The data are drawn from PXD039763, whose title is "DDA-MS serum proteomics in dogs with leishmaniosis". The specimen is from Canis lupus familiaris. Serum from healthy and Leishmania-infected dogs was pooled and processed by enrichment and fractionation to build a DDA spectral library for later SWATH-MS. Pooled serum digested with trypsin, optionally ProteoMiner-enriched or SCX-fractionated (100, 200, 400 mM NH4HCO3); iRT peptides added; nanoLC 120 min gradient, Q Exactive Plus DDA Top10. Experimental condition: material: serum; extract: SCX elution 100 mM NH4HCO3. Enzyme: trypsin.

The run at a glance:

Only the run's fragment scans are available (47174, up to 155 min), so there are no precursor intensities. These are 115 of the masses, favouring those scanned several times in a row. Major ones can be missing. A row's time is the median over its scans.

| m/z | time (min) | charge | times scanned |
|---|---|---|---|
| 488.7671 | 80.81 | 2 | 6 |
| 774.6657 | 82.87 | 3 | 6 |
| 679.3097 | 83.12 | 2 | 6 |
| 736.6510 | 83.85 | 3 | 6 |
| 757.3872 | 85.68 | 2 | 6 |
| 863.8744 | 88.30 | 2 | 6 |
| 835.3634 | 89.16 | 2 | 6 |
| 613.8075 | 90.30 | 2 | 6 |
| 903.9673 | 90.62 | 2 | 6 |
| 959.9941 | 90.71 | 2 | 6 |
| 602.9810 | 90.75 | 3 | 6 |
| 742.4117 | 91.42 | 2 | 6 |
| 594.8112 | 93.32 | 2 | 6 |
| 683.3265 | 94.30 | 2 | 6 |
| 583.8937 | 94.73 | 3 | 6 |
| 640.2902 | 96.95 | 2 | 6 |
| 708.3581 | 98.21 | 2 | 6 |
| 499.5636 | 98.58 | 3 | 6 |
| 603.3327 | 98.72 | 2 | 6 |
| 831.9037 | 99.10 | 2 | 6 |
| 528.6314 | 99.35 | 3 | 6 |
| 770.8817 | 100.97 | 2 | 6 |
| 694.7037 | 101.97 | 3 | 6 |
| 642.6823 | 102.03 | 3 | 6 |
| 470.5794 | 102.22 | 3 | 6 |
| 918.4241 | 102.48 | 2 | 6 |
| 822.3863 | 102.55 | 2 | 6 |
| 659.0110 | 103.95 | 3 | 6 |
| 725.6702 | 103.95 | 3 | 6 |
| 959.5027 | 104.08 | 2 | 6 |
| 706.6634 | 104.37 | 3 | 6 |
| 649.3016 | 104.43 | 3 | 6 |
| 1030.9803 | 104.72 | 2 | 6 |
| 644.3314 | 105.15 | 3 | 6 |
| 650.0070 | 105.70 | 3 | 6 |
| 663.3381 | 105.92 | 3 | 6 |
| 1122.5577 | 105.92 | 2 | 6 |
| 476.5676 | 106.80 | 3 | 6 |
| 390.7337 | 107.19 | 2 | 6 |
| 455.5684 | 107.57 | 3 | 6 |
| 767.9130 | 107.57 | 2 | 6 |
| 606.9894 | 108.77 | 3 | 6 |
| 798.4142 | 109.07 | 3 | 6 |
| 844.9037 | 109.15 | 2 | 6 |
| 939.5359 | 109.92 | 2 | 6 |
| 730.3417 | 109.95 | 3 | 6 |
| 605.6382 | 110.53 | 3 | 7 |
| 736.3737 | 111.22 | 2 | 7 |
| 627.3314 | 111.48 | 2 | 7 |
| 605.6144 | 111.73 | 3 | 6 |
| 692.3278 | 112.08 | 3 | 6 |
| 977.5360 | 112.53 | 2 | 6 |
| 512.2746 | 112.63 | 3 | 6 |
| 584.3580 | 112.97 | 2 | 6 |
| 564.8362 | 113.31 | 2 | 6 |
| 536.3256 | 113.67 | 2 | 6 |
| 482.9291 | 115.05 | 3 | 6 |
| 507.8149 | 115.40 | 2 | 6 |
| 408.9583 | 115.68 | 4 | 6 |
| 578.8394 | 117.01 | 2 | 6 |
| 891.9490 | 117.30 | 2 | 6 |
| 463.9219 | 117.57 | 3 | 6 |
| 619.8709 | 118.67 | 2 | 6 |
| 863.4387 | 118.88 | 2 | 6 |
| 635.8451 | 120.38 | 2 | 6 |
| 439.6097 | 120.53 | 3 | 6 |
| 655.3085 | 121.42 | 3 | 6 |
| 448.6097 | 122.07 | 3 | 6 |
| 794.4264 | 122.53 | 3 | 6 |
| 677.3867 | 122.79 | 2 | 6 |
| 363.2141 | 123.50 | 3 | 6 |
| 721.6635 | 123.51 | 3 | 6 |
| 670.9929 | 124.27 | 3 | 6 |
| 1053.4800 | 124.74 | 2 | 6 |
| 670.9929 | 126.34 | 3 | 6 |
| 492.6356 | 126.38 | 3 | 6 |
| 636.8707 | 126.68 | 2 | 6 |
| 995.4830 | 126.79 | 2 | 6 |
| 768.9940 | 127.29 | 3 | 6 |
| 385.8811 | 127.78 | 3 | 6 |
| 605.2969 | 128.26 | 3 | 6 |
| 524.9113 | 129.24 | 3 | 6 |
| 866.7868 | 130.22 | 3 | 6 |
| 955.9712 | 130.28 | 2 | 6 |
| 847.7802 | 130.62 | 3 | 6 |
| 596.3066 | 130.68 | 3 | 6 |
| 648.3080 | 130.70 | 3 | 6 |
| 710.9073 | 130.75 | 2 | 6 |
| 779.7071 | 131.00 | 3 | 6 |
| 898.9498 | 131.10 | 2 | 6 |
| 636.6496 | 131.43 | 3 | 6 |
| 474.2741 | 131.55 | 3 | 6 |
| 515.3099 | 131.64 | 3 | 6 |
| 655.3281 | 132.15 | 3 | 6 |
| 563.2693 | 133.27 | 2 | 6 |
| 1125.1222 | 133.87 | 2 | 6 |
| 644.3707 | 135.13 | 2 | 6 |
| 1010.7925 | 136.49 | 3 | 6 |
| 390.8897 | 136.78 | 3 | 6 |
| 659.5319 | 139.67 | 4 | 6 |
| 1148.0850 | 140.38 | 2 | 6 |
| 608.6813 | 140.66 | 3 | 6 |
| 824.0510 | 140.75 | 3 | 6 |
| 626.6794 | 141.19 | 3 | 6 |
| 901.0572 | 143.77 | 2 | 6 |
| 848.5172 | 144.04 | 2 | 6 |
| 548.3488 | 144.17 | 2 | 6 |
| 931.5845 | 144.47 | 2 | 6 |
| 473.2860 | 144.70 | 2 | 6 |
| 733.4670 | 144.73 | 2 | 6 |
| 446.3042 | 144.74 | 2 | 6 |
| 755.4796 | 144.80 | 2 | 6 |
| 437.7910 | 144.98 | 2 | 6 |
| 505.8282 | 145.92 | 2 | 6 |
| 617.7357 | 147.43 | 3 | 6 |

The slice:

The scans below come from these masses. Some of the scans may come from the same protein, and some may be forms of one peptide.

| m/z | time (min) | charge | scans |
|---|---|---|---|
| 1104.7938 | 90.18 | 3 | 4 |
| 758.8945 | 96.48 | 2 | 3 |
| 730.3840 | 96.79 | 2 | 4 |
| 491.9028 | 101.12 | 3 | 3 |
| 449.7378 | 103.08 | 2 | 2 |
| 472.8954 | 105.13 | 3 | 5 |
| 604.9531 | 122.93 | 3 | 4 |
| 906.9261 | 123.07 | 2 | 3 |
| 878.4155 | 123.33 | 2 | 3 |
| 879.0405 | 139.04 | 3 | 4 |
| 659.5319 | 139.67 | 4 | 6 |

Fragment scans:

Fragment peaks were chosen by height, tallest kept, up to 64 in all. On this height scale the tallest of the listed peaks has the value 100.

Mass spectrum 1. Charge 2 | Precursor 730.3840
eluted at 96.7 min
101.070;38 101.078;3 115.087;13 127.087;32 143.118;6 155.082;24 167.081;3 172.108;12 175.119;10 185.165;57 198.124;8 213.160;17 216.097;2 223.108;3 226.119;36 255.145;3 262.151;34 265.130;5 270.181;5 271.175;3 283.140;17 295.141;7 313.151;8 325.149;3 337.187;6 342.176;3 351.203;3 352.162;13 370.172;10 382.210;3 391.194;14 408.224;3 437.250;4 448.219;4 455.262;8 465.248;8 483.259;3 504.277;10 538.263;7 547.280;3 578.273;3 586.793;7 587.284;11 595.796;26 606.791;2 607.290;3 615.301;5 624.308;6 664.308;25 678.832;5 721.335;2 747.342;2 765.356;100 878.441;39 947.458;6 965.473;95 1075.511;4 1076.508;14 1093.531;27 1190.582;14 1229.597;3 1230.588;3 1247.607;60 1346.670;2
Explained peaks:
* 101.070 = immonium Q
* 127.087 = internal GP-CO
* 155.082 = internal GP
* 175.119 = y1+
* 185.165 = a2+
* 198.124 = internal PQ-CO
* 213.160 = b2+
* 216.097 = internal QS
* 226.119 = internal PQ
* 262.151 = y2+
* 270.181 = b3+
* 283.140 = internal GPQ
* 295.141 = internal PQS-H2O
* 313.151 = internal PQS
* 370.172 = internal GPQS
* 382.210 = internal VGPQ
* 391.194 = y3+
* 504.277 = y4+
* 538.263 = y9-H2O++
* 586.793 = y10-H2O++
* 587.284 = y10-NH3++
* 595.796 = y10++
* 615.301 = y11-H2O++
* 624.308 = y11++
* 664.308 = y5+
* 747.342 = y6-H2O+
* 765.356 = y6+
* 878.441 = y7+
* 947.458 = y8-H2O+
* 965.473 = y8+
* 1075.511 = y9-H2O+
* 1076.508 = y9-NH3+
* 1093.531 = y9+
* 1190.582 = y10+
* 1229.597 = y11-H2O+
* 1230.588 = y11-NH3+
* 1247.607 = y11+
* 1346.670 = y12+
Best candidate: LVGPQSITC[Carbamidomethyl]LESR
Estimated probability: 99%

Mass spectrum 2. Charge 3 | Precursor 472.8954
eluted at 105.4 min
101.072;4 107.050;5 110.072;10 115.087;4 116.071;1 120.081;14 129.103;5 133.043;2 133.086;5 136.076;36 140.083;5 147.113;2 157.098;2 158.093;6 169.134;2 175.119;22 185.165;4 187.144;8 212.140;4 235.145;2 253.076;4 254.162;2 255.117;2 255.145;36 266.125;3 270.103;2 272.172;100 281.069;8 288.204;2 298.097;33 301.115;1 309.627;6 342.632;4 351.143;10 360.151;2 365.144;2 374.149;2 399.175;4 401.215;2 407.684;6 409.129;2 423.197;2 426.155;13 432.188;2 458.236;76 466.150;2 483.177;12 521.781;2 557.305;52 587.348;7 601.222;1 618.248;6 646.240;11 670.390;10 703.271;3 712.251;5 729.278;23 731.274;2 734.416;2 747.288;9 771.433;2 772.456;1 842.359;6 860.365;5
Explained peaks:
* 101.072 = immonium Q
* 110.072 = immonium H
* 129.103 = internal VG-CO
* 133.043 = a1+
* 136.076 = immonium Y
* 157.098 = internal VG
* 158.093 = y1-NH3+
* 175.119 = y1+
* 254.162 = y2-H2O+
* 255.145 = y2-NH3+
* 266.125 = internal HQ
* 270.103 = a2+
* 272.172 = y2+
* 298.097 = b2+
* 365.144 = b6-H2O++
* 374.149 = b6++
* 401.215 = y3+
* 409.129 = b3-NH3+
* 426.155 = b3+
* 458.236 = y4+
* 466.150 = b4-NH3+
* 483.177 = b4+
* 557.305 = y5+
* 618.248 = a5+
* 646.240 = b5+
* 670.390 = y6+
* 729.278 = b6-H2O+
* 747.288 = b6+
* 771.433 = y7+
* 842.359 = b7-H2O+
* 860.365 = b7+
Best candidate: C[Carbamidomethyl]HQGYTLVGEPR
Estimated probability: 99%

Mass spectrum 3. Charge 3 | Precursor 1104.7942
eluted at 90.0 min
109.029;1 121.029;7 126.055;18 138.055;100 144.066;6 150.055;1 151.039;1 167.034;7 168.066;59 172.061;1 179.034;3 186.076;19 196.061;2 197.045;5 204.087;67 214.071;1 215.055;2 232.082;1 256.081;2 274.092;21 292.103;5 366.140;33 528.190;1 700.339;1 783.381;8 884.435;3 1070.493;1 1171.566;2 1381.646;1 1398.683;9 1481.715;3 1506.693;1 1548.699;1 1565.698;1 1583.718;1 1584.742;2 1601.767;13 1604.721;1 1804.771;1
Explained peaks:
* 138.055 = oxonium HexNAc fragment
* 144.066 = oxonium HexNAc fragment
* 168.066 = oxonium HexNAc-2H2O
* 186.076 = oxonium HexNAc-H2O
* 204.087 = oxonium HexNAc
* 274.092 = oxonium NeuAc-H2O
* 292.103 = oxonium NeuAc
* 366.140 = oxonium HexHexNAc
* 528.190 = oxonium Hex2HexNAc
* 783.381 = y6+
* 884.435 = y7+
* 1070.493 = y8+
* 1171.566 = y9+
* 1398.683 = Y0+
* 1601.767 = Y1+
Best candidate: N[Glycan:HexNAc4Hex5NeuAc1]LTWTPHIEC[Carbamidomethyl]K
Estimated probability: 90%

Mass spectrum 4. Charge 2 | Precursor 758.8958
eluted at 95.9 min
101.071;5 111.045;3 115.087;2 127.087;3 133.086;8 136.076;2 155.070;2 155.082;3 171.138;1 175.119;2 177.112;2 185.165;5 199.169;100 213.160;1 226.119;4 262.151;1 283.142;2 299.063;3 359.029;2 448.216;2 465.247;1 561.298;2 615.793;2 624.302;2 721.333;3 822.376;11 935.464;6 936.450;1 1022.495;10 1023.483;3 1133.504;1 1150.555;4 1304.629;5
Against scan 1, the neutral mass is about 57.02 Da heavier. Shared peaks include scan 1's b2+, y1+ and y2+. Shifted by that mass: that scan's y3+ to 448.216, y4+ to 561.298, y5+ to 721.333, y6+ to 822.376, y7+ to 935.464.
Explained peaks:
* 101.071 = immonium Q
* 175.119 = y1+
* 185.165 = a2+
* 213.160 = b2+
* 262.151 = y2+
* 283.142 = internal GPQ
* 448.216 = y3+
* 561.298 = y4+
* 615.793 = y10-NH3++
* 624.302 = y10++
* 721.333 = y5+
* 822.376 = y6+
* 935.464 = y7+
* 1022.495 = y8+
* 1150.555 = y9+
* 1304.629 = y11+
Best candidate: LVGPQSITC[Carbamidomethyl]LE[Carbamidomethyl]SR
Estimated probability: 90%

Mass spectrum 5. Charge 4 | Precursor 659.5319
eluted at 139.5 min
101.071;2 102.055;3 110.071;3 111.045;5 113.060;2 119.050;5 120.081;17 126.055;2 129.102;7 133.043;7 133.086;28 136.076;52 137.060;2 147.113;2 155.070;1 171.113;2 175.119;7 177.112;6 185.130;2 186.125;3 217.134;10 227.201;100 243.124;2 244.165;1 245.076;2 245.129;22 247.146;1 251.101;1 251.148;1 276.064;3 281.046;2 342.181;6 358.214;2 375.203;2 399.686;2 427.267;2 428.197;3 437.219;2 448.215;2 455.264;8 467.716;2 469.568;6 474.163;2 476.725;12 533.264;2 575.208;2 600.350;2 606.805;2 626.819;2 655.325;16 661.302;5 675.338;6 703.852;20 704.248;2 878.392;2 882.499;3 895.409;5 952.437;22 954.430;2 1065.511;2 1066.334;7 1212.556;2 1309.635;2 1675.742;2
Explained peaks:
* 102.055 = immonium E
* 110.071 = immonium H
* 120.081 = immonium F
* 133.043 = immonium C(cam)
* 136.076 = immonium Y
* 171.113 = a2+
* 175.119 = y1+
* 217.134 = internal PF-CO
* 245.076 = internal DE
* 245.129 = internal PF
* 276.064 = internal C[Carbamidomethyl]D
* 342.181 = internal PPF
* 358.214 = internal PFL
* 428.197 = y6++
* 437.219 = y10+++
* 455.264 = internal PPFL
* 467.716 = y7-H2O++
* 469.568 = y11+++
* 474.163 = internal PTC[Carbamidomethyl]D
* 476.725 = y7++
* 533.264 = y8++
* 575.208 = b5+
* 606.805 = y9++
* 655.325 = y10++
* 661.302 = y5+
* 703.852 = y11++
* 704.248 = b6+
* 952.437 = y7+
* 1065.511 = y8+
* 1066.334 = b9+
* 1309.635 = y10+
Best candidate: TPTC[Carbamidomethyl]DESC[Carbamidomethyl]DYPPFLPH[Carbamidomethyl]GYHER
Estimated probability: 55%
Other candidates: TPTC[Carbamidomethyl]DESC[Carbamidomethyl]DYPPFLPHGYH[Carbamidomethyl]ER (15%)
Same sequence; the site is what is uncertain.

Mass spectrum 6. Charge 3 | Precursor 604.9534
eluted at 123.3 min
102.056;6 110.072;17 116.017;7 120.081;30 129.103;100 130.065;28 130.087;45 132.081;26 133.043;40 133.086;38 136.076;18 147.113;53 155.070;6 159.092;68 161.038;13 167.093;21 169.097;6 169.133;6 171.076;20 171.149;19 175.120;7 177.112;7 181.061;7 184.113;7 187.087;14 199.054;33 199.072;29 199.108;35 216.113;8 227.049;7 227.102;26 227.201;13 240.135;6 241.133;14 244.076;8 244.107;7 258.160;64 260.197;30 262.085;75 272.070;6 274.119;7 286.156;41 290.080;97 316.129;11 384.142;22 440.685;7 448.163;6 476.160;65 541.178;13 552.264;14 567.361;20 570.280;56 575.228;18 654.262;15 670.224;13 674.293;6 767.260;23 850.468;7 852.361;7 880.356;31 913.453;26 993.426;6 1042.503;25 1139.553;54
Explained peaks:
* 102.056 = immonium E
* 110.072 = immonium H
* 129.103 = y1-H2O+
* 130.087 = y1-NH3+
* 133.043 = a1+
* 147.113 = y1+
* 159.092 = immonium W
* 199.108 = internal PE-CO
* 227.102 = internal PE
* 258.160 = internal WV-CO
* 260.197 = y2+
* 262.085 = a2+
* 272.070 = b2-H2O+
* 286.156 = internal WV
* 290.080 = b2+
* 316.129 = internal EW
* 448.163 = a3+
* 476.160 = b3+
* 567.361 = y4+
* 570.280 = y9++
* 575.228 = b4+
* 674.293 = b5+
* 913.453 = y7+
* 1042.503 = y8+
* 1139.553 = y9+
Best candidate: C[Carbamidomethyl]EWVVPEGC[Carbamidomethyl]EH[Carbamidomethyl]ILK
Estimated probability: 70%

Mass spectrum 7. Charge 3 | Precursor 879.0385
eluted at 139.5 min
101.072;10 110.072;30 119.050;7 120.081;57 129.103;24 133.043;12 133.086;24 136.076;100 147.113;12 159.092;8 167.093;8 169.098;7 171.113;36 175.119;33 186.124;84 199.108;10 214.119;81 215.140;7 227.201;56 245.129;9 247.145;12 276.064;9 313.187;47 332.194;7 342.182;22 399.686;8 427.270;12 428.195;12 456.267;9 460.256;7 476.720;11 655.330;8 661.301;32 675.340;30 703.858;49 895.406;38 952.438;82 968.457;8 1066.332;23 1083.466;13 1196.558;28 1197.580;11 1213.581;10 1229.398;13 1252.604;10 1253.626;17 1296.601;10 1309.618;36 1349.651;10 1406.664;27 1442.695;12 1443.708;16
Explained peaks:
* 110.072 = immonium H
* 120.081 = immonium F
* 133.043 = immonium C(cam)
* 136.076 = immonium Y
* 171.113 = a2+
* 175.119 = y1+
* 199.108 = b2+
* 245.129 = internal PF
* 276.064 = internal C[Carbamidomethyl]D
* 342.182 = internal PPF
* 428.195 = y6++
* 476.720 = y7++
* 655.330 = y10++
* 661.301 = y5+
* 703.858 = y11++
* 952.438 = y7+
* 1066.332 = b9+
* 1229.398 = b10+
* 1309.618 = y10+
Best candidate: TPTC[Carbamidomethyl]DESC[Carbamidomethyl]DYPPFLPH[Carbamidomethyl]GYHER
Estimated probability: 30%
Other candidates: TPTC[Carbamidomethyl]DESC[Carbamidomethyl]DYPPFLPHGYH[Carbamidomethyl]ER (10%)
Same sequence; the site is what is uncertain.

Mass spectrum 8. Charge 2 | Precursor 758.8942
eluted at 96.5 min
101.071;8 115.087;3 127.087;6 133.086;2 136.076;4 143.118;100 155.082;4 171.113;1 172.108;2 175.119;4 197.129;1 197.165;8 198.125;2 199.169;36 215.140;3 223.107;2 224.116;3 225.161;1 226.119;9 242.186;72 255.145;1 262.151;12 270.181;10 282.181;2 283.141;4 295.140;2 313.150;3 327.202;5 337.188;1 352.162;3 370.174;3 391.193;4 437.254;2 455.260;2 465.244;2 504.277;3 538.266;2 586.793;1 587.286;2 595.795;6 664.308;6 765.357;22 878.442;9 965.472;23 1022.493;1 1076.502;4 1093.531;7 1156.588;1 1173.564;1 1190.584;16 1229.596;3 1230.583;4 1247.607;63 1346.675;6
Against scan 1, the neutral mass is about 57.02 Da heavier. Shared peaks include that scan's y6+, y7+, y8+, y9+, y10+, y10++, y11+ and y12+. Moved by the same mass: scan 1's b2+ to 270.181, b3+ to 327.202.
Explained peaks:
* 101.071 = immonium Q
* 127.087 = internal GP-CO
* 143.118 = a1+
* 155.082 = internal GP
* 171.113 = b1+
* 175.119 = y1+
* 197.129 = internal IT-H2O
* 198.125 = internal PQ-CO
* 215.140 = internal IT
* 226.119 = internal PQ
* 242.186 = a2+
* 262.151 = y2+
* 270.181 = b2+
* 283.141 = internal GPQ
* 295.140 = internal PQS-H2O
* 313.150 = internal PQS
* 327.202 = b3+
* 370.174 = internal GPQS
* 391.193 = y3+
* 504.277 = y4+
* 538.266 = y9-H2O++
* 586.793 = y10-H2O++
* 587.286 = y10-NH3++
* 595.795 = y10++
* 664.308 = y5+
* 765.357 = y6+
* 878.442 = y7+
* 965.472 = y8+
* 1076.502 = y9-NH3+
* 1093.531 = y9+
* 1173.564 = y10-NH3+
* 1190.584 = y10+
* 1229.596 = y11-H2O+
* 1230.583 = y11-NH3+
* 1247.607 = y11+
* 1346.675 = y12+
Best candidate: [Carbamidomethyl]-LVGPQSITC[Carbamidomethyl]LESR
Estimated probability: 80%

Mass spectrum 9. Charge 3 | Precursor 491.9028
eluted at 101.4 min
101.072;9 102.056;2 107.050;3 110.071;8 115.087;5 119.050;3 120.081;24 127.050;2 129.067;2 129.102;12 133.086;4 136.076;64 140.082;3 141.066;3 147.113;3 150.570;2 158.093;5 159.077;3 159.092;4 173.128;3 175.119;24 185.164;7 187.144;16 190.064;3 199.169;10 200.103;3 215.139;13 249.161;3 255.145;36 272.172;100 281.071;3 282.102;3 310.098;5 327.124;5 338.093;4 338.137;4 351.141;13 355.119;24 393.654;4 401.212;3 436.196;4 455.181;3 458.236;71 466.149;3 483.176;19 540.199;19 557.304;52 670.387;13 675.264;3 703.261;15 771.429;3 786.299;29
Explained peaks:
* 101.072 = immonium Q
* 102.056 = immonium E
* 110.071 = immonium H
* 136.076 = immonium Y
* 158.093 = y1-NH3+
* 175.119 = y1+
* 187.144 = internal TL-CO
* 215.139 = internal TL
* 255.145 = y2-NH3+
* 272.172 = y2+
* 327.124 = a2+
* 355.119 = b2+
* 393.654 = b6-H2O++
* 401.212 = y3+
* 455.181 = a3+
* 458.236 = y4+
* 466.149 = b3-NH3+
* 483.176 = b3+
* 540.199 = b4+
* 557.304 = y5+
* 670.387 = y6+
* 675.264 = a5+
* 703.261 = b5+
* 771.429 = y7+
* 786.299 = b6-H2O+
Best candidate: C[Carbamidomethyl]H[Carbamidomethyl]QGYTLVGEPR
Estimated probability: 35%
Other candidates: [Carbamidomethyl]-C[Carbamidomethyl]HQGYTLVGEPR (35%)
Same sequence; the site is what is uncertain.

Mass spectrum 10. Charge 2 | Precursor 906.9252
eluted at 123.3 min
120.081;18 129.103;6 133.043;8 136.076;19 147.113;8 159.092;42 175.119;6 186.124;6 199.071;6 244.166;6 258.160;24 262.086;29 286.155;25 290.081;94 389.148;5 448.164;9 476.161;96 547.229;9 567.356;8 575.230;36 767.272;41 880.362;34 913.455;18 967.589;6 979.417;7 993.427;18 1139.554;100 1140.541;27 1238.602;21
Explained peaks:
* 129.103 = y1-H2O+
* 133.043 = a1+
* 147.113 = y1+
* 159.092 = immonium W
* 258.160 = internal WV-CO
* 262.086 = a2+
* 286.155 = internal WV
* 290.081 = b2+
* 448.164 = a3+
* 476.161 = b3+
* 547.229 = a4+
* 567.356 = y4+
* 575.230 = b4+
* 767.272 = internal PEGC[Carbamidomethyl]EH[Carbamidomethyl]
* 913.455 = y7+
* 1139.554 = y9+
Best candidate: C[Carbamidomethyl]EWVVPEGC[Carbamidomethyl]EH[Carbamidomethyl]ILK
Estimated probability: 70%

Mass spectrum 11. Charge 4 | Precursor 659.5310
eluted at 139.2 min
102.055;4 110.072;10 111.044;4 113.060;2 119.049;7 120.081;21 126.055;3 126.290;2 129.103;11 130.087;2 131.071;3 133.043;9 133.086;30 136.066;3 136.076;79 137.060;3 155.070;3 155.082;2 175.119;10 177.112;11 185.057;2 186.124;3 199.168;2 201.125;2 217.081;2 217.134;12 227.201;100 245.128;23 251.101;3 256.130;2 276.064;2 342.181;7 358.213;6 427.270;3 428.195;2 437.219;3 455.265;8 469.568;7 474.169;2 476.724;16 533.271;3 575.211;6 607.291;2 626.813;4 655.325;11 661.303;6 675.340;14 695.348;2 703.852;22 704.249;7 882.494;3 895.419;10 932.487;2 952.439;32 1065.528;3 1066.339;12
Explained peaks:
* 102.055 = immonium E
* 110.072 = immonium H
* 120.081 = immonium F
* 133.043 = immonium C(cam)
* 136.076 = immonium Y
* 175.119 = y1+
* 217.081 = internal ES
* 217.134 = internal PF-CO
* 245.128 = internal PF
* 276.064 = internal C[Carbamidomethyl]D
* 342.181 = internal PPF
* 358.213 = internal PFL
* 428.195 = y6++
* 437.219 = y10+++
* 455.265 = internal PPFL
* 469.568 = y11+++
* 476.724 = y7++
* 533.271 = y8++
* 575.211 = b5+
* 655.325 = y10++
* 661.303 = y5+
* 695.348 = y11-NH3++
* 703.852 = y11++
* 704.249 = b6+
* 952.439 = y7+
* 1065.528 = y8+
* 1066.339 = b9+
Best candidate: TPTC[Carbamidomethyl]DESC[Carbamidomethyl]DYPPFLPH[Carbamidomethyl]GYHER
Estimated probability: 50%
Other candidates: TPTC[Carbamidomethyl]DESC[Carbamidomethyl]DYPPFLPHGYH[Carbamidomethyl]ER (15%); TPTC[Carbamidomethyl]DESC[Carbamidomethyl]DYPPFLPHGYHE[Carbamidomethyl]R (5%)
Same sequence; the site is what is uncertain.

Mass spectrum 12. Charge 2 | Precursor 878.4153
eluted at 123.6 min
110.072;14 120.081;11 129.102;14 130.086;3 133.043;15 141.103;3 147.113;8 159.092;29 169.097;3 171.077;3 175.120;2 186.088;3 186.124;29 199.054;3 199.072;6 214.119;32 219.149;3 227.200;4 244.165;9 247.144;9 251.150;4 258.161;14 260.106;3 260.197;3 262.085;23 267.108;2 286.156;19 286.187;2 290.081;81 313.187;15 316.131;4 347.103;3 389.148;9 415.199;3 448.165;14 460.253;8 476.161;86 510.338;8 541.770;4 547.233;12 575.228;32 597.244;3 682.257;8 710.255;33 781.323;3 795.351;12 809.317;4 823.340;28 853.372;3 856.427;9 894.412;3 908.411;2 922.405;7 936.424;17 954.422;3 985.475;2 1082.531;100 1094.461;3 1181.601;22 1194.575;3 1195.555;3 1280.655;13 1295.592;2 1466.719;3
Explained peaks:
* 110.072 = immonium H
* 129.102 = y1-H2O+
* 130.086 = y1-NH3+
* 133.043 = a1+
* 147.113 = y1+
* 159.092 = immonium W
* 251.150 = internal HI
* 258.161 = internal WV-CO
* 260.197 = y2+
* 262.085 = a2+
* 267.108 = internal EH
* 286.156 = internal WV
* 290.081 = b2+
* 316.131 = internal EW
* 347.103 = internal EGC[Carbamidomethyl]
* 415.199 = internal EWV
* 448.165 = a3+
* 476.161 = b3+
* 510.338 = y4+
* 541.770 = y9++
* 547.233 = a4+
* 575.228 = b4+
* 710.255 = internal PEGC[Carbamidomethyl]EH
* 856.427 = y7+
* 985.475 = y8+
* 1082.531 = y9+
* 1181.601 = y10+
* 1280.655 = y11+
Best candidate: C[Carbamidomethyl]EWVVPEGC[Carbamidomethyl]EHILK
Estimated probability: 99%

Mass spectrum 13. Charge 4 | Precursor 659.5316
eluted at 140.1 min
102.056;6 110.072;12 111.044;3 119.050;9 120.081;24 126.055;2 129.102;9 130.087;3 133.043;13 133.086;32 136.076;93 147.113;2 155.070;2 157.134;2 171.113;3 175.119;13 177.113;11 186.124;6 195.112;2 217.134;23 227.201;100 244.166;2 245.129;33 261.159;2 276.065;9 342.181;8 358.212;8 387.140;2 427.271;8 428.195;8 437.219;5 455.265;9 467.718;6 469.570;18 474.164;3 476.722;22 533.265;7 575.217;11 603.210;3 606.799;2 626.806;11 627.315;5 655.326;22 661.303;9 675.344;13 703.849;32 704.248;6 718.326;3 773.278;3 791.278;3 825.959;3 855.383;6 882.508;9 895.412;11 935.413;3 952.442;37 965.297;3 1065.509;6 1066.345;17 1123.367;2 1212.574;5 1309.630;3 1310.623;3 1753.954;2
Explained peaks:
* 102.056 = immonium E
* 110.072 = immonium H
* 120.081 = immonium F
* 133.043 = immonium C(cam)
* 136.076 = immonium Y
* 171.113 = a2+
* 175.119 = y1+
* 195.112 = internal PP
* 217.134 = internal PF-CO
* 245.129 = internal PF
* 261.159 = internal FL
* 276.065 = internal C[Carbamidomethyl]D
* 342.181 = internal PPF
* 358.212 = internal PFL
* 428.195 = y6++
* 437.219 = y10+++
* 455.265 = internal PPFL
* 467.718 = y7-H2O++
* 469.570 = y11+++
* 474.164 = internal PTC[Carbamidomethyl]D
* 476.722 = y7++
* 533.265 = y8++
* 575.217 = b5+
* 603.210 = internal PTC[Carbamidomethyl]DE
* 606.799 = y9++
* 655.326 = y10++
* 661.303 = y4+
* 703.849 = y11++
* 704.248 = b6+
* 718.326 = y5+
* 773.278 = b7-H2O+
* 791.278 = b7+
* 855.383 = y6+
* 935.413 = y7-NH3+
* 952.442 = y7+
* 1065.509 = y8+
* 1066.345 = b9+
* 1212.574 = y9+
* 1309.630 = y10+
* 1310.623 = y10+ isotope
Best candidate: TPTC[Carbamidomethyl]DESC[Carbamidomethyl]DYPPFLPHGYH[Carbamidomethyl]ER
Estimated probability: 50%
Other candidates: TPTC[Carbamidomethyl]DESC[Carbamidomethyl]DYPPFLPHGYHE[Carbamidomethyl]R (15%); TPTC[Carbamidomethyl]DESC[Carbamidomethyl]DYPPFLPH[Carbamidomethyl]GYHER (5%)
Same sequence; the site is what is uncertain.

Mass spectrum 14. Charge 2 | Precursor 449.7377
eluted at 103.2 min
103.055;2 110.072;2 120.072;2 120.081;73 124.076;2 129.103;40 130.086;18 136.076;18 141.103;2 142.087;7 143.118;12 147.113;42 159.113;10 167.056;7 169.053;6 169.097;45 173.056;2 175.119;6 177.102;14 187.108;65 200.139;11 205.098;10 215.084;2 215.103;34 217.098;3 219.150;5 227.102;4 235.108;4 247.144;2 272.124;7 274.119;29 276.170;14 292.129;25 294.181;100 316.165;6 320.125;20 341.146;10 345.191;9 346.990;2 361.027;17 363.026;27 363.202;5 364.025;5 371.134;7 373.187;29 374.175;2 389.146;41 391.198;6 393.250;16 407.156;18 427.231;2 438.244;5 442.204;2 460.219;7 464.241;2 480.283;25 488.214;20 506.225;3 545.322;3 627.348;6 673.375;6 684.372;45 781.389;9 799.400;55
Explained peaks:
* 120.081 = immonium F
* 129.103 = y1-H2O+
* 130.086 = y1-NH3+
* 147.113 = y1+
* 173.056 = internal N[Deamidated]G
* 177.102 = internal GF-CO
* 187.108 = a2+
* 205.098 = internal GF
* 215.103 = b2+
* 217.098 = internal FS-H2O
* 219.150 = internal VF-CO
* 235.108 = internal FS
* 247.144 = internal VF
* 272.124 = b3+
* 274.119 = internal GFS-H2O
* 276.170 = y2-H2O+
* 292.129 = internal GFS
* 294.181 = y2+
* 320.125 = internal N[Deamidated]GF
* 391.198 = y7-H2O++
* 393.250 = y3+
* 407.156 = internal N[Deamidated]GFS
* 480.283 = y4+
* 488.214 = b5-H2O+
* 506.225 = b5+
* 627.348 = y5+
* 684.372 = y6+
* 781.389 = y7-H2O+
* 799.400 = y7+
Best candidate: VN[Deamidated]GFSVFK
Estimated probability: 99%

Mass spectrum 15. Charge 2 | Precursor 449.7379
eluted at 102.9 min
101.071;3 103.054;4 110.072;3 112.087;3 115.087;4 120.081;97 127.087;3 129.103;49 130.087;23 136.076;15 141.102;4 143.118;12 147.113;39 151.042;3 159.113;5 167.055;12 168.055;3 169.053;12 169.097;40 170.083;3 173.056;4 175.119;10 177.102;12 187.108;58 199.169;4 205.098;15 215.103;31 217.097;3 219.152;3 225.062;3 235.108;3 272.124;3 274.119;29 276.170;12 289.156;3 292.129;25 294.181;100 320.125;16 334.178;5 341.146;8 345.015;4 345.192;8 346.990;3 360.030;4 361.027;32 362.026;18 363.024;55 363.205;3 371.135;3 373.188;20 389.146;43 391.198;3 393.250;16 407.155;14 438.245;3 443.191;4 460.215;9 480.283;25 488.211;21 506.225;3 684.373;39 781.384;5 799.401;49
The same precursor as scan 14 and at about the same time. Shared peaks include scan 14's b3+, b5+, y1+, y2+, y3+, y4+, y6+ and y7+.
Explained peaks:
* 120.081 = immonium F
* 129.103 = y1-H2O+
* 130.087 = y1-NH3+
* 147.113 = y1+
* 173.056 = internal N[Deamidated]G
* 177.102 = internal GF-CO
* 187.108 = a2+
* 205.098 = internal GF
* 215.103 = b2+
* 217.097 = internal FS-H2O
* 235.108 = internal FS
* 272.124 = b3+
* 274.119 = internal GFS-H2O
* 276.170 = y2-H2O+
* 292.129 = internal GFS
* 294.181 = y2+
* 320.125 = internal N[Deamidated]GF
* 334.178 = y6-NH3++
* 391.198 = y7-H2O++
* 393.250 = y3+
* 407.155 = internal N[Deamidated]GFS
* 480.283 = y4+
* 488.211 = b5-H2O+
* 506.225 = b5+
* 684.373 = y6+
* 781.384 = y7-H2O+
* 799.401 = y7+
Best candidate: VN[Deamidated]GFSVFK
Estimated probability: 99%

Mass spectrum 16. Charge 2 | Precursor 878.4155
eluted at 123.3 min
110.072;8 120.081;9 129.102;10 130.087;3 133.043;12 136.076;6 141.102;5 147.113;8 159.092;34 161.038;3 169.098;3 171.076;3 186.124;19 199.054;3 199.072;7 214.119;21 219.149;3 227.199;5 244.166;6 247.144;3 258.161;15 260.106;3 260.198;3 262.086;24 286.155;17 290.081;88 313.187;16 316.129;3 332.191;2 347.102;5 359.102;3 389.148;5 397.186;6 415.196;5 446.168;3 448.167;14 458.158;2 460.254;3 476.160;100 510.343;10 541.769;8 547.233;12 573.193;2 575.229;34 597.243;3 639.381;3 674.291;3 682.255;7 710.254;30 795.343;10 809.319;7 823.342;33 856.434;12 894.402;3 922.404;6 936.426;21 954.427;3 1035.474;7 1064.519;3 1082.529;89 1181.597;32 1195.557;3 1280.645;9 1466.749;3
The same precursor as scan 12 and at about the same time. Shared peaks include scan 12's b4+, y1+, y2+, y4+, y7+, y9+, y9++ and y10+.
Explained peaks:
* 110.072 = immonium H
* 129.102 = y1-H2O+
* 130.087 = y1-NH3+
* 133.043 = a1+
* 147.113 = y1+
* 159.092 = immonium W
* 258.161 = internal WV-CO
* 260.198 = y2+
* 262.086 = a2+
* 286.155 = internal WV
* 290.081 = b2+
* 316.129 = internal EW
* 347.102 = internal EGC[Carbamidomethyl]
* 397.186 = internal EWV-H2O
* 415.196 = internal EWV
* 448.167 = a3+
* 476.160 = b3+
* 510.343 = y4+
* 541.769 = y9++
* 547.233 = a4+
* 573.193 = internal PEGC[Carbamidomethyl]E
* 575.229 = b4+
* 639.381 = y5+
* 674.291 = b5+
* 710.254 = internal PEGC[Carbamidomethyl]EH
* 856.434 = y7+
* 1064.519 = y9-H2O+
* 1082.529 = y9+
* 1181.597 = y10+
* 1466.749 = y12+
Best candidate: C[Carbamidomethyl]EWVVPEGC[Carbamidomethyl]EHILK
Estimated probability: 99%

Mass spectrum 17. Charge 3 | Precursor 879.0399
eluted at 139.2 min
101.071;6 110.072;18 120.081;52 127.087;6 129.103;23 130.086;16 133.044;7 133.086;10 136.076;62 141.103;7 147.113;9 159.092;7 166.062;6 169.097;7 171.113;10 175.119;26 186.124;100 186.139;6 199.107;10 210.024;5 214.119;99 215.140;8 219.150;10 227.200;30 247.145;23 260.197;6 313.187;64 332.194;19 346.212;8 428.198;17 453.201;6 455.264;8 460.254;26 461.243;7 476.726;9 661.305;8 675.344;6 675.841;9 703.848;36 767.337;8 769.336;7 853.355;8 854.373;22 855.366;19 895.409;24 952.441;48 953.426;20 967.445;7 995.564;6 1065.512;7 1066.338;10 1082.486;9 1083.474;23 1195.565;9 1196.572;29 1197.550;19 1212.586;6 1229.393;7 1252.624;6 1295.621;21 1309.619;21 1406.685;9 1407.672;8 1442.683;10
Explained peaks:
* 110.072 = immonium H
* 120.081 = immonium F
* 133.044 = immonium C(cam)
* 136.076 = immonium Y
* 171.113 = a2+
* 175.119 = y1+
* 199.107 = b2+
* 428.198 = y6++
* 455.264 = internal PPFL
* 476.726 = y7++
* 661.305 = y5+
* 703.848 = y11++
* 952.441 = y7+
* 1065.512 = y8+
* 1066.338 = b9+
* 1195.565 = y9-NH3+
* 1212.586 = y9+
* 1229.393 = b10+
* 1309.619 = y10+
* 1406.685 = y11+
Best candidate: TPTC[Carbamidomethyl]DESC[Carbamidomethyl]DYPPFLPH[Carbamidomethyl]GYHER
Estimated probability: 45%
Other candidates: TPTC[Carbamidomethyl]DESC[Carbamidomethyl]DYPPFLPHGYH[Carbamidomethyl]ER (20%); TPTC[Carbamidomethyl]DESC[Carbamidomethyl]DYPPFLPHGYHE[Carbamidomethyl]R (5%)
Same sequence; the site is what is uncertain.

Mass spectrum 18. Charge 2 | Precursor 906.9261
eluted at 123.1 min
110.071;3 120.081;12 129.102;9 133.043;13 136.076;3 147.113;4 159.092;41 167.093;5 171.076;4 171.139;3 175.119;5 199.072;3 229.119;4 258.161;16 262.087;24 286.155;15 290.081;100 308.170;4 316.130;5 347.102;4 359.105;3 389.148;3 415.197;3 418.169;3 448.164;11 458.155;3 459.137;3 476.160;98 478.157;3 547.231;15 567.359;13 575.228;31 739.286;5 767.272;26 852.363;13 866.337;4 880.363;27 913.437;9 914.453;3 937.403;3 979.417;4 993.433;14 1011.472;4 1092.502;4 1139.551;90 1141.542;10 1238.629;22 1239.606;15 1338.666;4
Explained peaks:
* 110.071 = immonium H
* 129.102 = y1-H2O+
* 133.043 = a1+
* 147.113 = y1+
* 159.092 = immonium W
* 258.161 = internal WV-CO
* 262.087 = a2+
* 286.155 = internal WV
* 290.081 = b2+
* 308.170 = internal H[Carbamidomethyl]I
* 316.130 = internal EW
* 347.102 = internal EGC[Carbamidomethyl]
* 415.197 = internal EWV
* 448.164 = a3+
* 476.160 = b3+
* 547.231 = a4+
* 567.359 = y4+
* 575.228 = b4+
* 767.272 = internal PEGC[Carbamidomethyl]EH[Carbamidomethyl]
* 1139.551 = y9+
* 1238.629 = y10+
Best candidate: C[Carbamidomethyl]EWVVPEGC[Carbamidomethyl]EH[Carbamidomethyl]ILK
Estimated probability: 35%

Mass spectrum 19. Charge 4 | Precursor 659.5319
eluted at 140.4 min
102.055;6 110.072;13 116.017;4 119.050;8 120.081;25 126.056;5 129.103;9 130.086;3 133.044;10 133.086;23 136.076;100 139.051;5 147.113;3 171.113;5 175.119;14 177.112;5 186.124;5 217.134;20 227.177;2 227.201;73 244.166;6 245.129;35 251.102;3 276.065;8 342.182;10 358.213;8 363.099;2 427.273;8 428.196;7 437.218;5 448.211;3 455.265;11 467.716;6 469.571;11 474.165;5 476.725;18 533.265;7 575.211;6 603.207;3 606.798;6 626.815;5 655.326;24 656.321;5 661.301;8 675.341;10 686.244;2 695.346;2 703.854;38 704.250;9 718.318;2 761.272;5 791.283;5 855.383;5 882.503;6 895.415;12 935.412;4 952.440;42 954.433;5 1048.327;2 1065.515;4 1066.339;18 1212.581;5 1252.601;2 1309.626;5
Explained peaks:
* 102.055 = immonium E
* 110.072 = immonium H
* 120.081 = immonium F
* 133.044 = immonium C(cam)
* 136.076 = immonium Y
* 171.113 = a2+
* 175.119 = y1+
* 217.134 = internal PF-CO
* 245.129 = internal PF
* 276.065 = internal C[Carbamidomethyl]D
* 342.182 = internal PPF
* 358.213 = internal PFL
* 363.099 = internal SC[Carbamidomethyl]D
* 428.196 = y6++
* 437.218 = y10+++
* 455.265 = internal PPFL
* 467.716 = y7-H2O++
* 469.571 = y11+++
* 474.165 = internal PTC[Carbamidomethyl]D
* 476.725 = y7++
* 533.265 = y8++
* 575.211 = b5+
* 603.207 = internal PTC[Carbamidomethyl]DE
* 606.798 = y9++
* 655.326 = y10++
* 661.301 = y4+
* 686.244 = b6-H2O+
* 695.346 = y11-NH3++
* 703.854 = y11++
* 704.250 = b6+
* 718.318 = y5+
* 791.283 = b7+
* 855.383 = y6+
* 935.412 = y7-NH3+
* 952.440 = y7+
* 1048.327 = b9-H2O+
* 1065.515 = y8+
* 1066.339 = b9+
* 1212.581 = y9+
* 1309.626 = y10+
Best candidate: TPTC[Carbamidomethyl]DESC[Carbamidomethyl]DYPPFLPHGYH[Carbamidomethyl]ER
Estimated probability: 45%
Other candidates: TPTC[Carbamidomethyl]DESC[Carbamidomethyl]DYPPFLPH[Carbamidomethyl]GYHER (15%); TPTC[Carbamidomethyl]DESC[Carbamidomethyl]DYPPFLPHGYHE[Carbamidomethyl]R (15%)
Same sequence; the site is what is uncertain.

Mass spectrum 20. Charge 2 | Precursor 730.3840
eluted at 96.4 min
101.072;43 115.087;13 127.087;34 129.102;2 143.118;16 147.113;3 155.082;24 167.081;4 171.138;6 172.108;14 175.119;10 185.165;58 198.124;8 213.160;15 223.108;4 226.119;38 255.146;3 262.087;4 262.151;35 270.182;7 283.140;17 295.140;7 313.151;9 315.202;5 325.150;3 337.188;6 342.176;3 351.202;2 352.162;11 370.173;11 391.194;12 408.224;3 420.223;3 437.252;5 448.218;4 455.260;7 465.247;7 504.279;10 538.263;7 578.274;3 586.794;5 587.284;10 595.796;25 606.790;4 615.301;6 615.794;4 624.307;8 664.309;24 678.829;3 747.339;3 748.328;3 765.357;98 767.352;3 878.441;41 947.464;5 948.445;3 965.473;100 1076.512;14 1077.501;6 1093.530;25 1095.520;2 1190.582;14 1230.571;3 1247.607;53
Same precursor as scan 1 and at about the same time. Shared peaks include scan 1's y6+, y7+, y8+, y9+, y10+, y10++, y11+ and y11++.
Explained peaks:
* 101.072 = immonium Q
* 127.087 = internal GP-CO
* 155.082 = internal GP
* 175.119 = y1+
* 185.165 = a2+
* 198.124 = internal PQ-CO
* 213.160 = b2+
* 226.119 = internal PQ
* 262.087 = internal TC[Carbamidomethyl]
* 262.151 = y2+
* 270.182 = b3+
* 283.140 = internal GPQ
* 295.140 = internal PQS-H2O
* 313.151 = internal PQS
* 370.173 = internal GPQS
* 391.194 = y3+
* 504.279 = y4+
* 538.263 = y9-H2O++
* 586.794 = y10-H2O++
* 587.284 = y10-NH3++
* 595.796 = y10++
* 615.301 = y11-H2O++
* 615.794 = y11-NH3++
* 624.307 = y11++
* 664.309 = y5+
* 747.339 = y6-H2O+
* 748.328 = y6-NH3+
* 765.357 = y6+
* 878.441 = y7+
* 947.464 = y8-H2O+
* 948.445 = y8-NH3+
* 965.473 = y8+
* 1076.512 = y9-NH3+
* 1093.530 = y9+
* 1190.582 = y10+
* 1230.571 = y11-NH3+
* 1247.607 = y11+
Best candidate: LVGPQSITC[Carbamidomethyl]LESR
Estimated probability: 99%

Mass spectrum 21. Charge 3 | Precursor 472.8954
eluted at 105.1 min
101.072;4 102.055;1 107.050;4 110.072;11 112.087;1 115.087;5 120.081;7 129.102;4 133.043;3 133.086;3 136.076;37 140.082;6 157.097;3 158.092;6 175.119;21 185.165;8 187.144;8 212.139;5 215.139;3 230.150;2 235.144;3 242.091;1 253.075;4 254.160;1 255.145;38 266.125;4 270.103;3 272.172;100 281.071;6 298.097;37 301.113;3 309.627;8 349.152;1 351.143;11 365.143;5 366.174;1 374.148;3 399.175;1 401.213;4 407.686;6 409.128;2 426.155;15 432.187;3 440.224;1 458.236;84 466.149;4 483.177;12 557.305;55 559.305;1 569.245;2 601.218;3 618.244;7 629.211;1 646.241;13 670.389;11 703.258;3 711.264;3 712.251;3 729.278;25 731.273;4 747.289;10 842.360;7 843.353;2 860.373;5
The same precursor as scan 2 and at about the same time. Recurring here: scan 2's b6++, b7+, y1+, y2+, y3+, y4+, y5+ and y6+.
Explained peaks:
* 101.072 = immonium Q
* 102.055 = immonium E
* 110.072 = immonium H
* 112.087 = immonium R-NH3
* 129.102 = internal VG-CO
* 133.043 = a1+
* 136.076 = immonium Y
* 157.097 = internal VG
* 158.092 = y1-NH3+
* 175.119 = y1+
* 187.144 = internal TL-CO
* 215.139 = internal TL
* 242.091 = b4++
* 254.160 = y2-H2O+
* 255.145 = y2-NH3+
* 266.125 = internal HQ
* 270.103 = a2+
* 272.172 = y2+
* 298.097 = b2+
* 349.152 = internal QGY
* 365.143 = b6-H2O++
* 374.148 = b6++
* 401.213 = y3+
* 409.128 = b3-NH3+
* 426.155 = b3+
* 440.224 = y4-H2O+
* 458.236 = y4+
* 466.149 = b4-NH3+
* 483.177 = b4+
* 557.305 = y5+
* 618.244 = a5+
* 629.211 = b5-NH3+
* 646.241 = b5+
* 670.389 = y6+
* 729.278 = b6-H2O+
* 747.289 = b6+
* 842.360 = b7-H2O+
* 843.353 = b7-NH3+
* 860.373 = b7+
Best candidate: C[Carbamidomethyl]HQGYTLVGEPR
Estimated probability: 99%

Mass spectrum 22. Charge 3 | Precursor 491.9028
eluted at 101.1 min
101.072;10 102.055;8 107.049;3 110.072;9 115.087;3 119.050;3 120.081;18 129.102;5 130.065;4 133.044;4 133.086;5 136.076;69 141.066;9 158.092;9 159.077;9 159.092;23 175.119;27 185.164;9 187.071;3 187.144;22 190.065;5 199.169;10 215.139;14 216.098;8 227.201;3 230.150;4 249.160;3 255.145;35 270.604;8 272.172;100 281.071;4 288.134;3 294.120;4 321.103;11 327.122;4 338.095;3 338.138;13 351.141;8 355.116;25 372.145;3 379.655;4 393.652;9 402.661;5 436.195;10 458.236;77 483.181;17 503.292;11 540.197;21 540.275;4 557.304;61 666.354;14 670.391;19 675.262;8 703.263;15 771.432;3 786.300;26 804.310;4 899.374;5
Explained peaks:
* 101.072 = immonium Q
* 102.055 = immonium E
* 110.072 = immonium H
* 133.044 = immonium C(cam)
* 136.076 = immonium Y
* 158.092 = y1-NH3+
* 159.077 = internal GE-CO
* 175.119 = y1+
* 187.071 = internal GE
* 187.144 = internal TL-CO
* 190.065 = a1+
* 215.139 = internal TL
* 255.145 = y2-NH3+
* 270.604 = b4++
* 272.172 = y2+
* 327.122 = a2+
* 355.116 = b2+
* 393.652 = b6-H2O++
* 402.661 = b6++
* 458.236 = y4+
* 483.181 = b3+
* 540.197 = b4+
* 540.275 = y5-NH3+
* 557.304 = y5+
* 670.391 = y6+
* 675.262 = a5+
* 703.263 = b5+
* 771.432 = y7+
* 786.300 = b6-H2O+
* 804.310 = b6+
* 899.374 = b7-H2O+
Best candidate: [Carbamidomethyl]-C[Carbamidomethyl]HQGYTLVGEPR
Estimated probability: 40%
Other candidates: C[Carbamidomethyl]H[Carbamidomethyl]QGYTLVGEPR (35%)
Same sequence; the site is what is uncertain.

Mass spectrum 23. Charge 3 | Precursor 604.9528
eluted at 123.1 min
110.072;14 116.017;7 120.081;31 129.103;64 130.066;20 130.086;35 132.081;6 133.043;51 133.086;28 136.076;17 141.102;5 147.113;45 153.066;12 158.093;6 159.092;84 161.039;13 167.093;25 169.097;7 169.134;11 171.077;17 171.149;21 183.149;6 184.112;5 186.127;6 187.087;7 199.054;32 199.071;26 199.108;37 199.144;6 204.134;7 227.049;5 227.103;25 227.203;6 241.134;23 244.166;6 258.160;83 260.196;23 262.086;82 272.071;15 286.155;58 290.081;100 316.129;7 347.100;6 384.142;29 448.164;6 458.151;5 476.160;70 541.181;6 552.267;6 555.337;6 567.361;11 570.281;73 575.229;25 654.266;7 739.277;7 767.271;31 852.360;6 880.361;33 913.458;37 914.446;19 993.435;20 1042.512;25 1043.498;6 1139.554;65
Compared with scan 16, the neutral mass is about 57.02 Da heavier. The peaks in common include that scan's b2+, b3+, b4+, y1+ and y2+. Shifted by that mass, divided by the ion's charge: that scan's y4+ to 567.361, y7+ to 913.458, y9+ to 1139.554, y9++ to 570.281.
Explained peaks:
* 110.072 = immonium H
* 129.103 = y1-H2O+
* 130.086 = y1-NH3+
* 133.043 = a1+
* 147.113 = y1+
* 159.092 = immonium W
* 171.149 = internal VV-CO
* 199.108 = internal PE-CO
* 199.144 = internal VV
* 227.103 = internal PE
* 258.160 = internal WV-CO
* 260.196 = y2+
* 262.086 = a2+
* 272.071 = b2-H2O+
* 286.155 = internal WV
* 290.081 = b2+
* 316.129 = internal EW
* 347.100 = internal EGC[Carbamidomethyl]
* 448.164 = a3+
* 458.151 = b3-H2O+
* 476.160 = b3+
* 541.181 = internal GC[Carbamidomethyl]EH[Carbamidomethyl]
* 567.361 = y4+
* 570.281 = y9++
* 575.229 = b4+
* 913.458 = y7+
* 1139.554 = y9+
Best candidate: C[Carbamidomethyl]EWVVPEGC[Carbamidomethyl]EH[Carbamidomethyl]ILK
Estimated probability: 70%

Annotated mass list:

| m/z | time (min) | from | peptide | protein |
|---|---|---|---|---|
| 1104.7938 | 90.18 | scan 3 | N[Glycan:HexNAc4Hex5NeuAc1]LTWTPHIEC[Carbamidomethyl]K | Complement component 4 binding protein alpha (A0A8C0YYV5) |
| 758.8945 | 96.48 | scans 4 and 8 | LVGPQSITC[Carbamidomethyl]LE[Carbamidomethyl]SR | Complement component 4 binding protein alpha (A0A8C0YYV5) |
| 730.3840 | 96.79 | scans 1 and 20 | LVGPQSITC[Carbamidomethyl]LESR | Complement component 4 binding protein alpha (A0A8C0YYV5) |
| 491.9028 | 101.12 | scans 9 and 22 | [Carbamidomethyl]-C[Carbamidomethyl]HQGYTLVGEPR (only a guess) | Complement component 4 binding protein alpha (A0A8C0YYV5), if the peptide is right |
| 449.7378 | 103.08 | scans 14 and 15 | VN[Deamidated]GFSVFK | Complement component 4 binding protein alpha (A0A8C0YYV5) |
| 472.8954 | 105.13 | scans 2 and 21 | C[Carbamidomethyl]HQGYTLVGEPR | Complement component 4 binding protein alpha (A0A8C0YYV5) |
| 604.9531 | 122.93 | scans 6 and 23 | C[Carbamidomethyl]EWVVPEGC[Carbamidomethyl]EH[Carbamidomethyl]ILK (uncertain) | Complement component 4 binding protein alpha (A0A8C0YYV5), if the peptide is right |
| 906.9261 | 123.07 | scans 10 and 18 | C[Carbamidomethyl]EWVVPEGC[Carbamidomethyl]EH[Carbamidomethyl]ILK (uncertain) | Complement component 4 binding protein alpha (A0A8C0YYV5), if the peptide is right |
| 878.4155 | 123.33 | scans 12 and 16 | C[Carbamidomethyl]EWVVPEGC[Carbamidomethyl]EHILK | Complement component 4 binding protein alpha (A0A8C0YYV5) |
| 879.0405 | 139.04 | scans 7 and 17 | TPTC[Carbamidomethyl]DESC[Carbamidomethyl]DYPPFLPH[Carbamidomethyl]GYHER (only a guess) | Complement component 4 binding protein alpha (A0A8C0YYV5), if the peptide is right |
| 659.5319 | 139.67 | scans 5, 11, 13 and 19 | TPTC[Carbamidomethyl]DESC[Carbamidomethyl]DYPPFLPH[Carbamidomethyl]GYHER (uncertain) | Complement component 4 binding protein alpha (A0A8C0YYV5), if the peptide is right |

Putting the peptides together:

- Scans 1, 2, 3, 4, 12, 14, 15, 16, 20 and 21: 5 peptides of Complement component 4 binding protein alpha (LOC100855476, A0A8C0YYV5). These scans cover residues 360-370, 448-455, 463-474, 526-538 and 547-560 of its 606 residues. Scans 5, 6, 7, 8, 9, 10, 11, 13, 17, 18, 19, 22 and 23 may belong here too.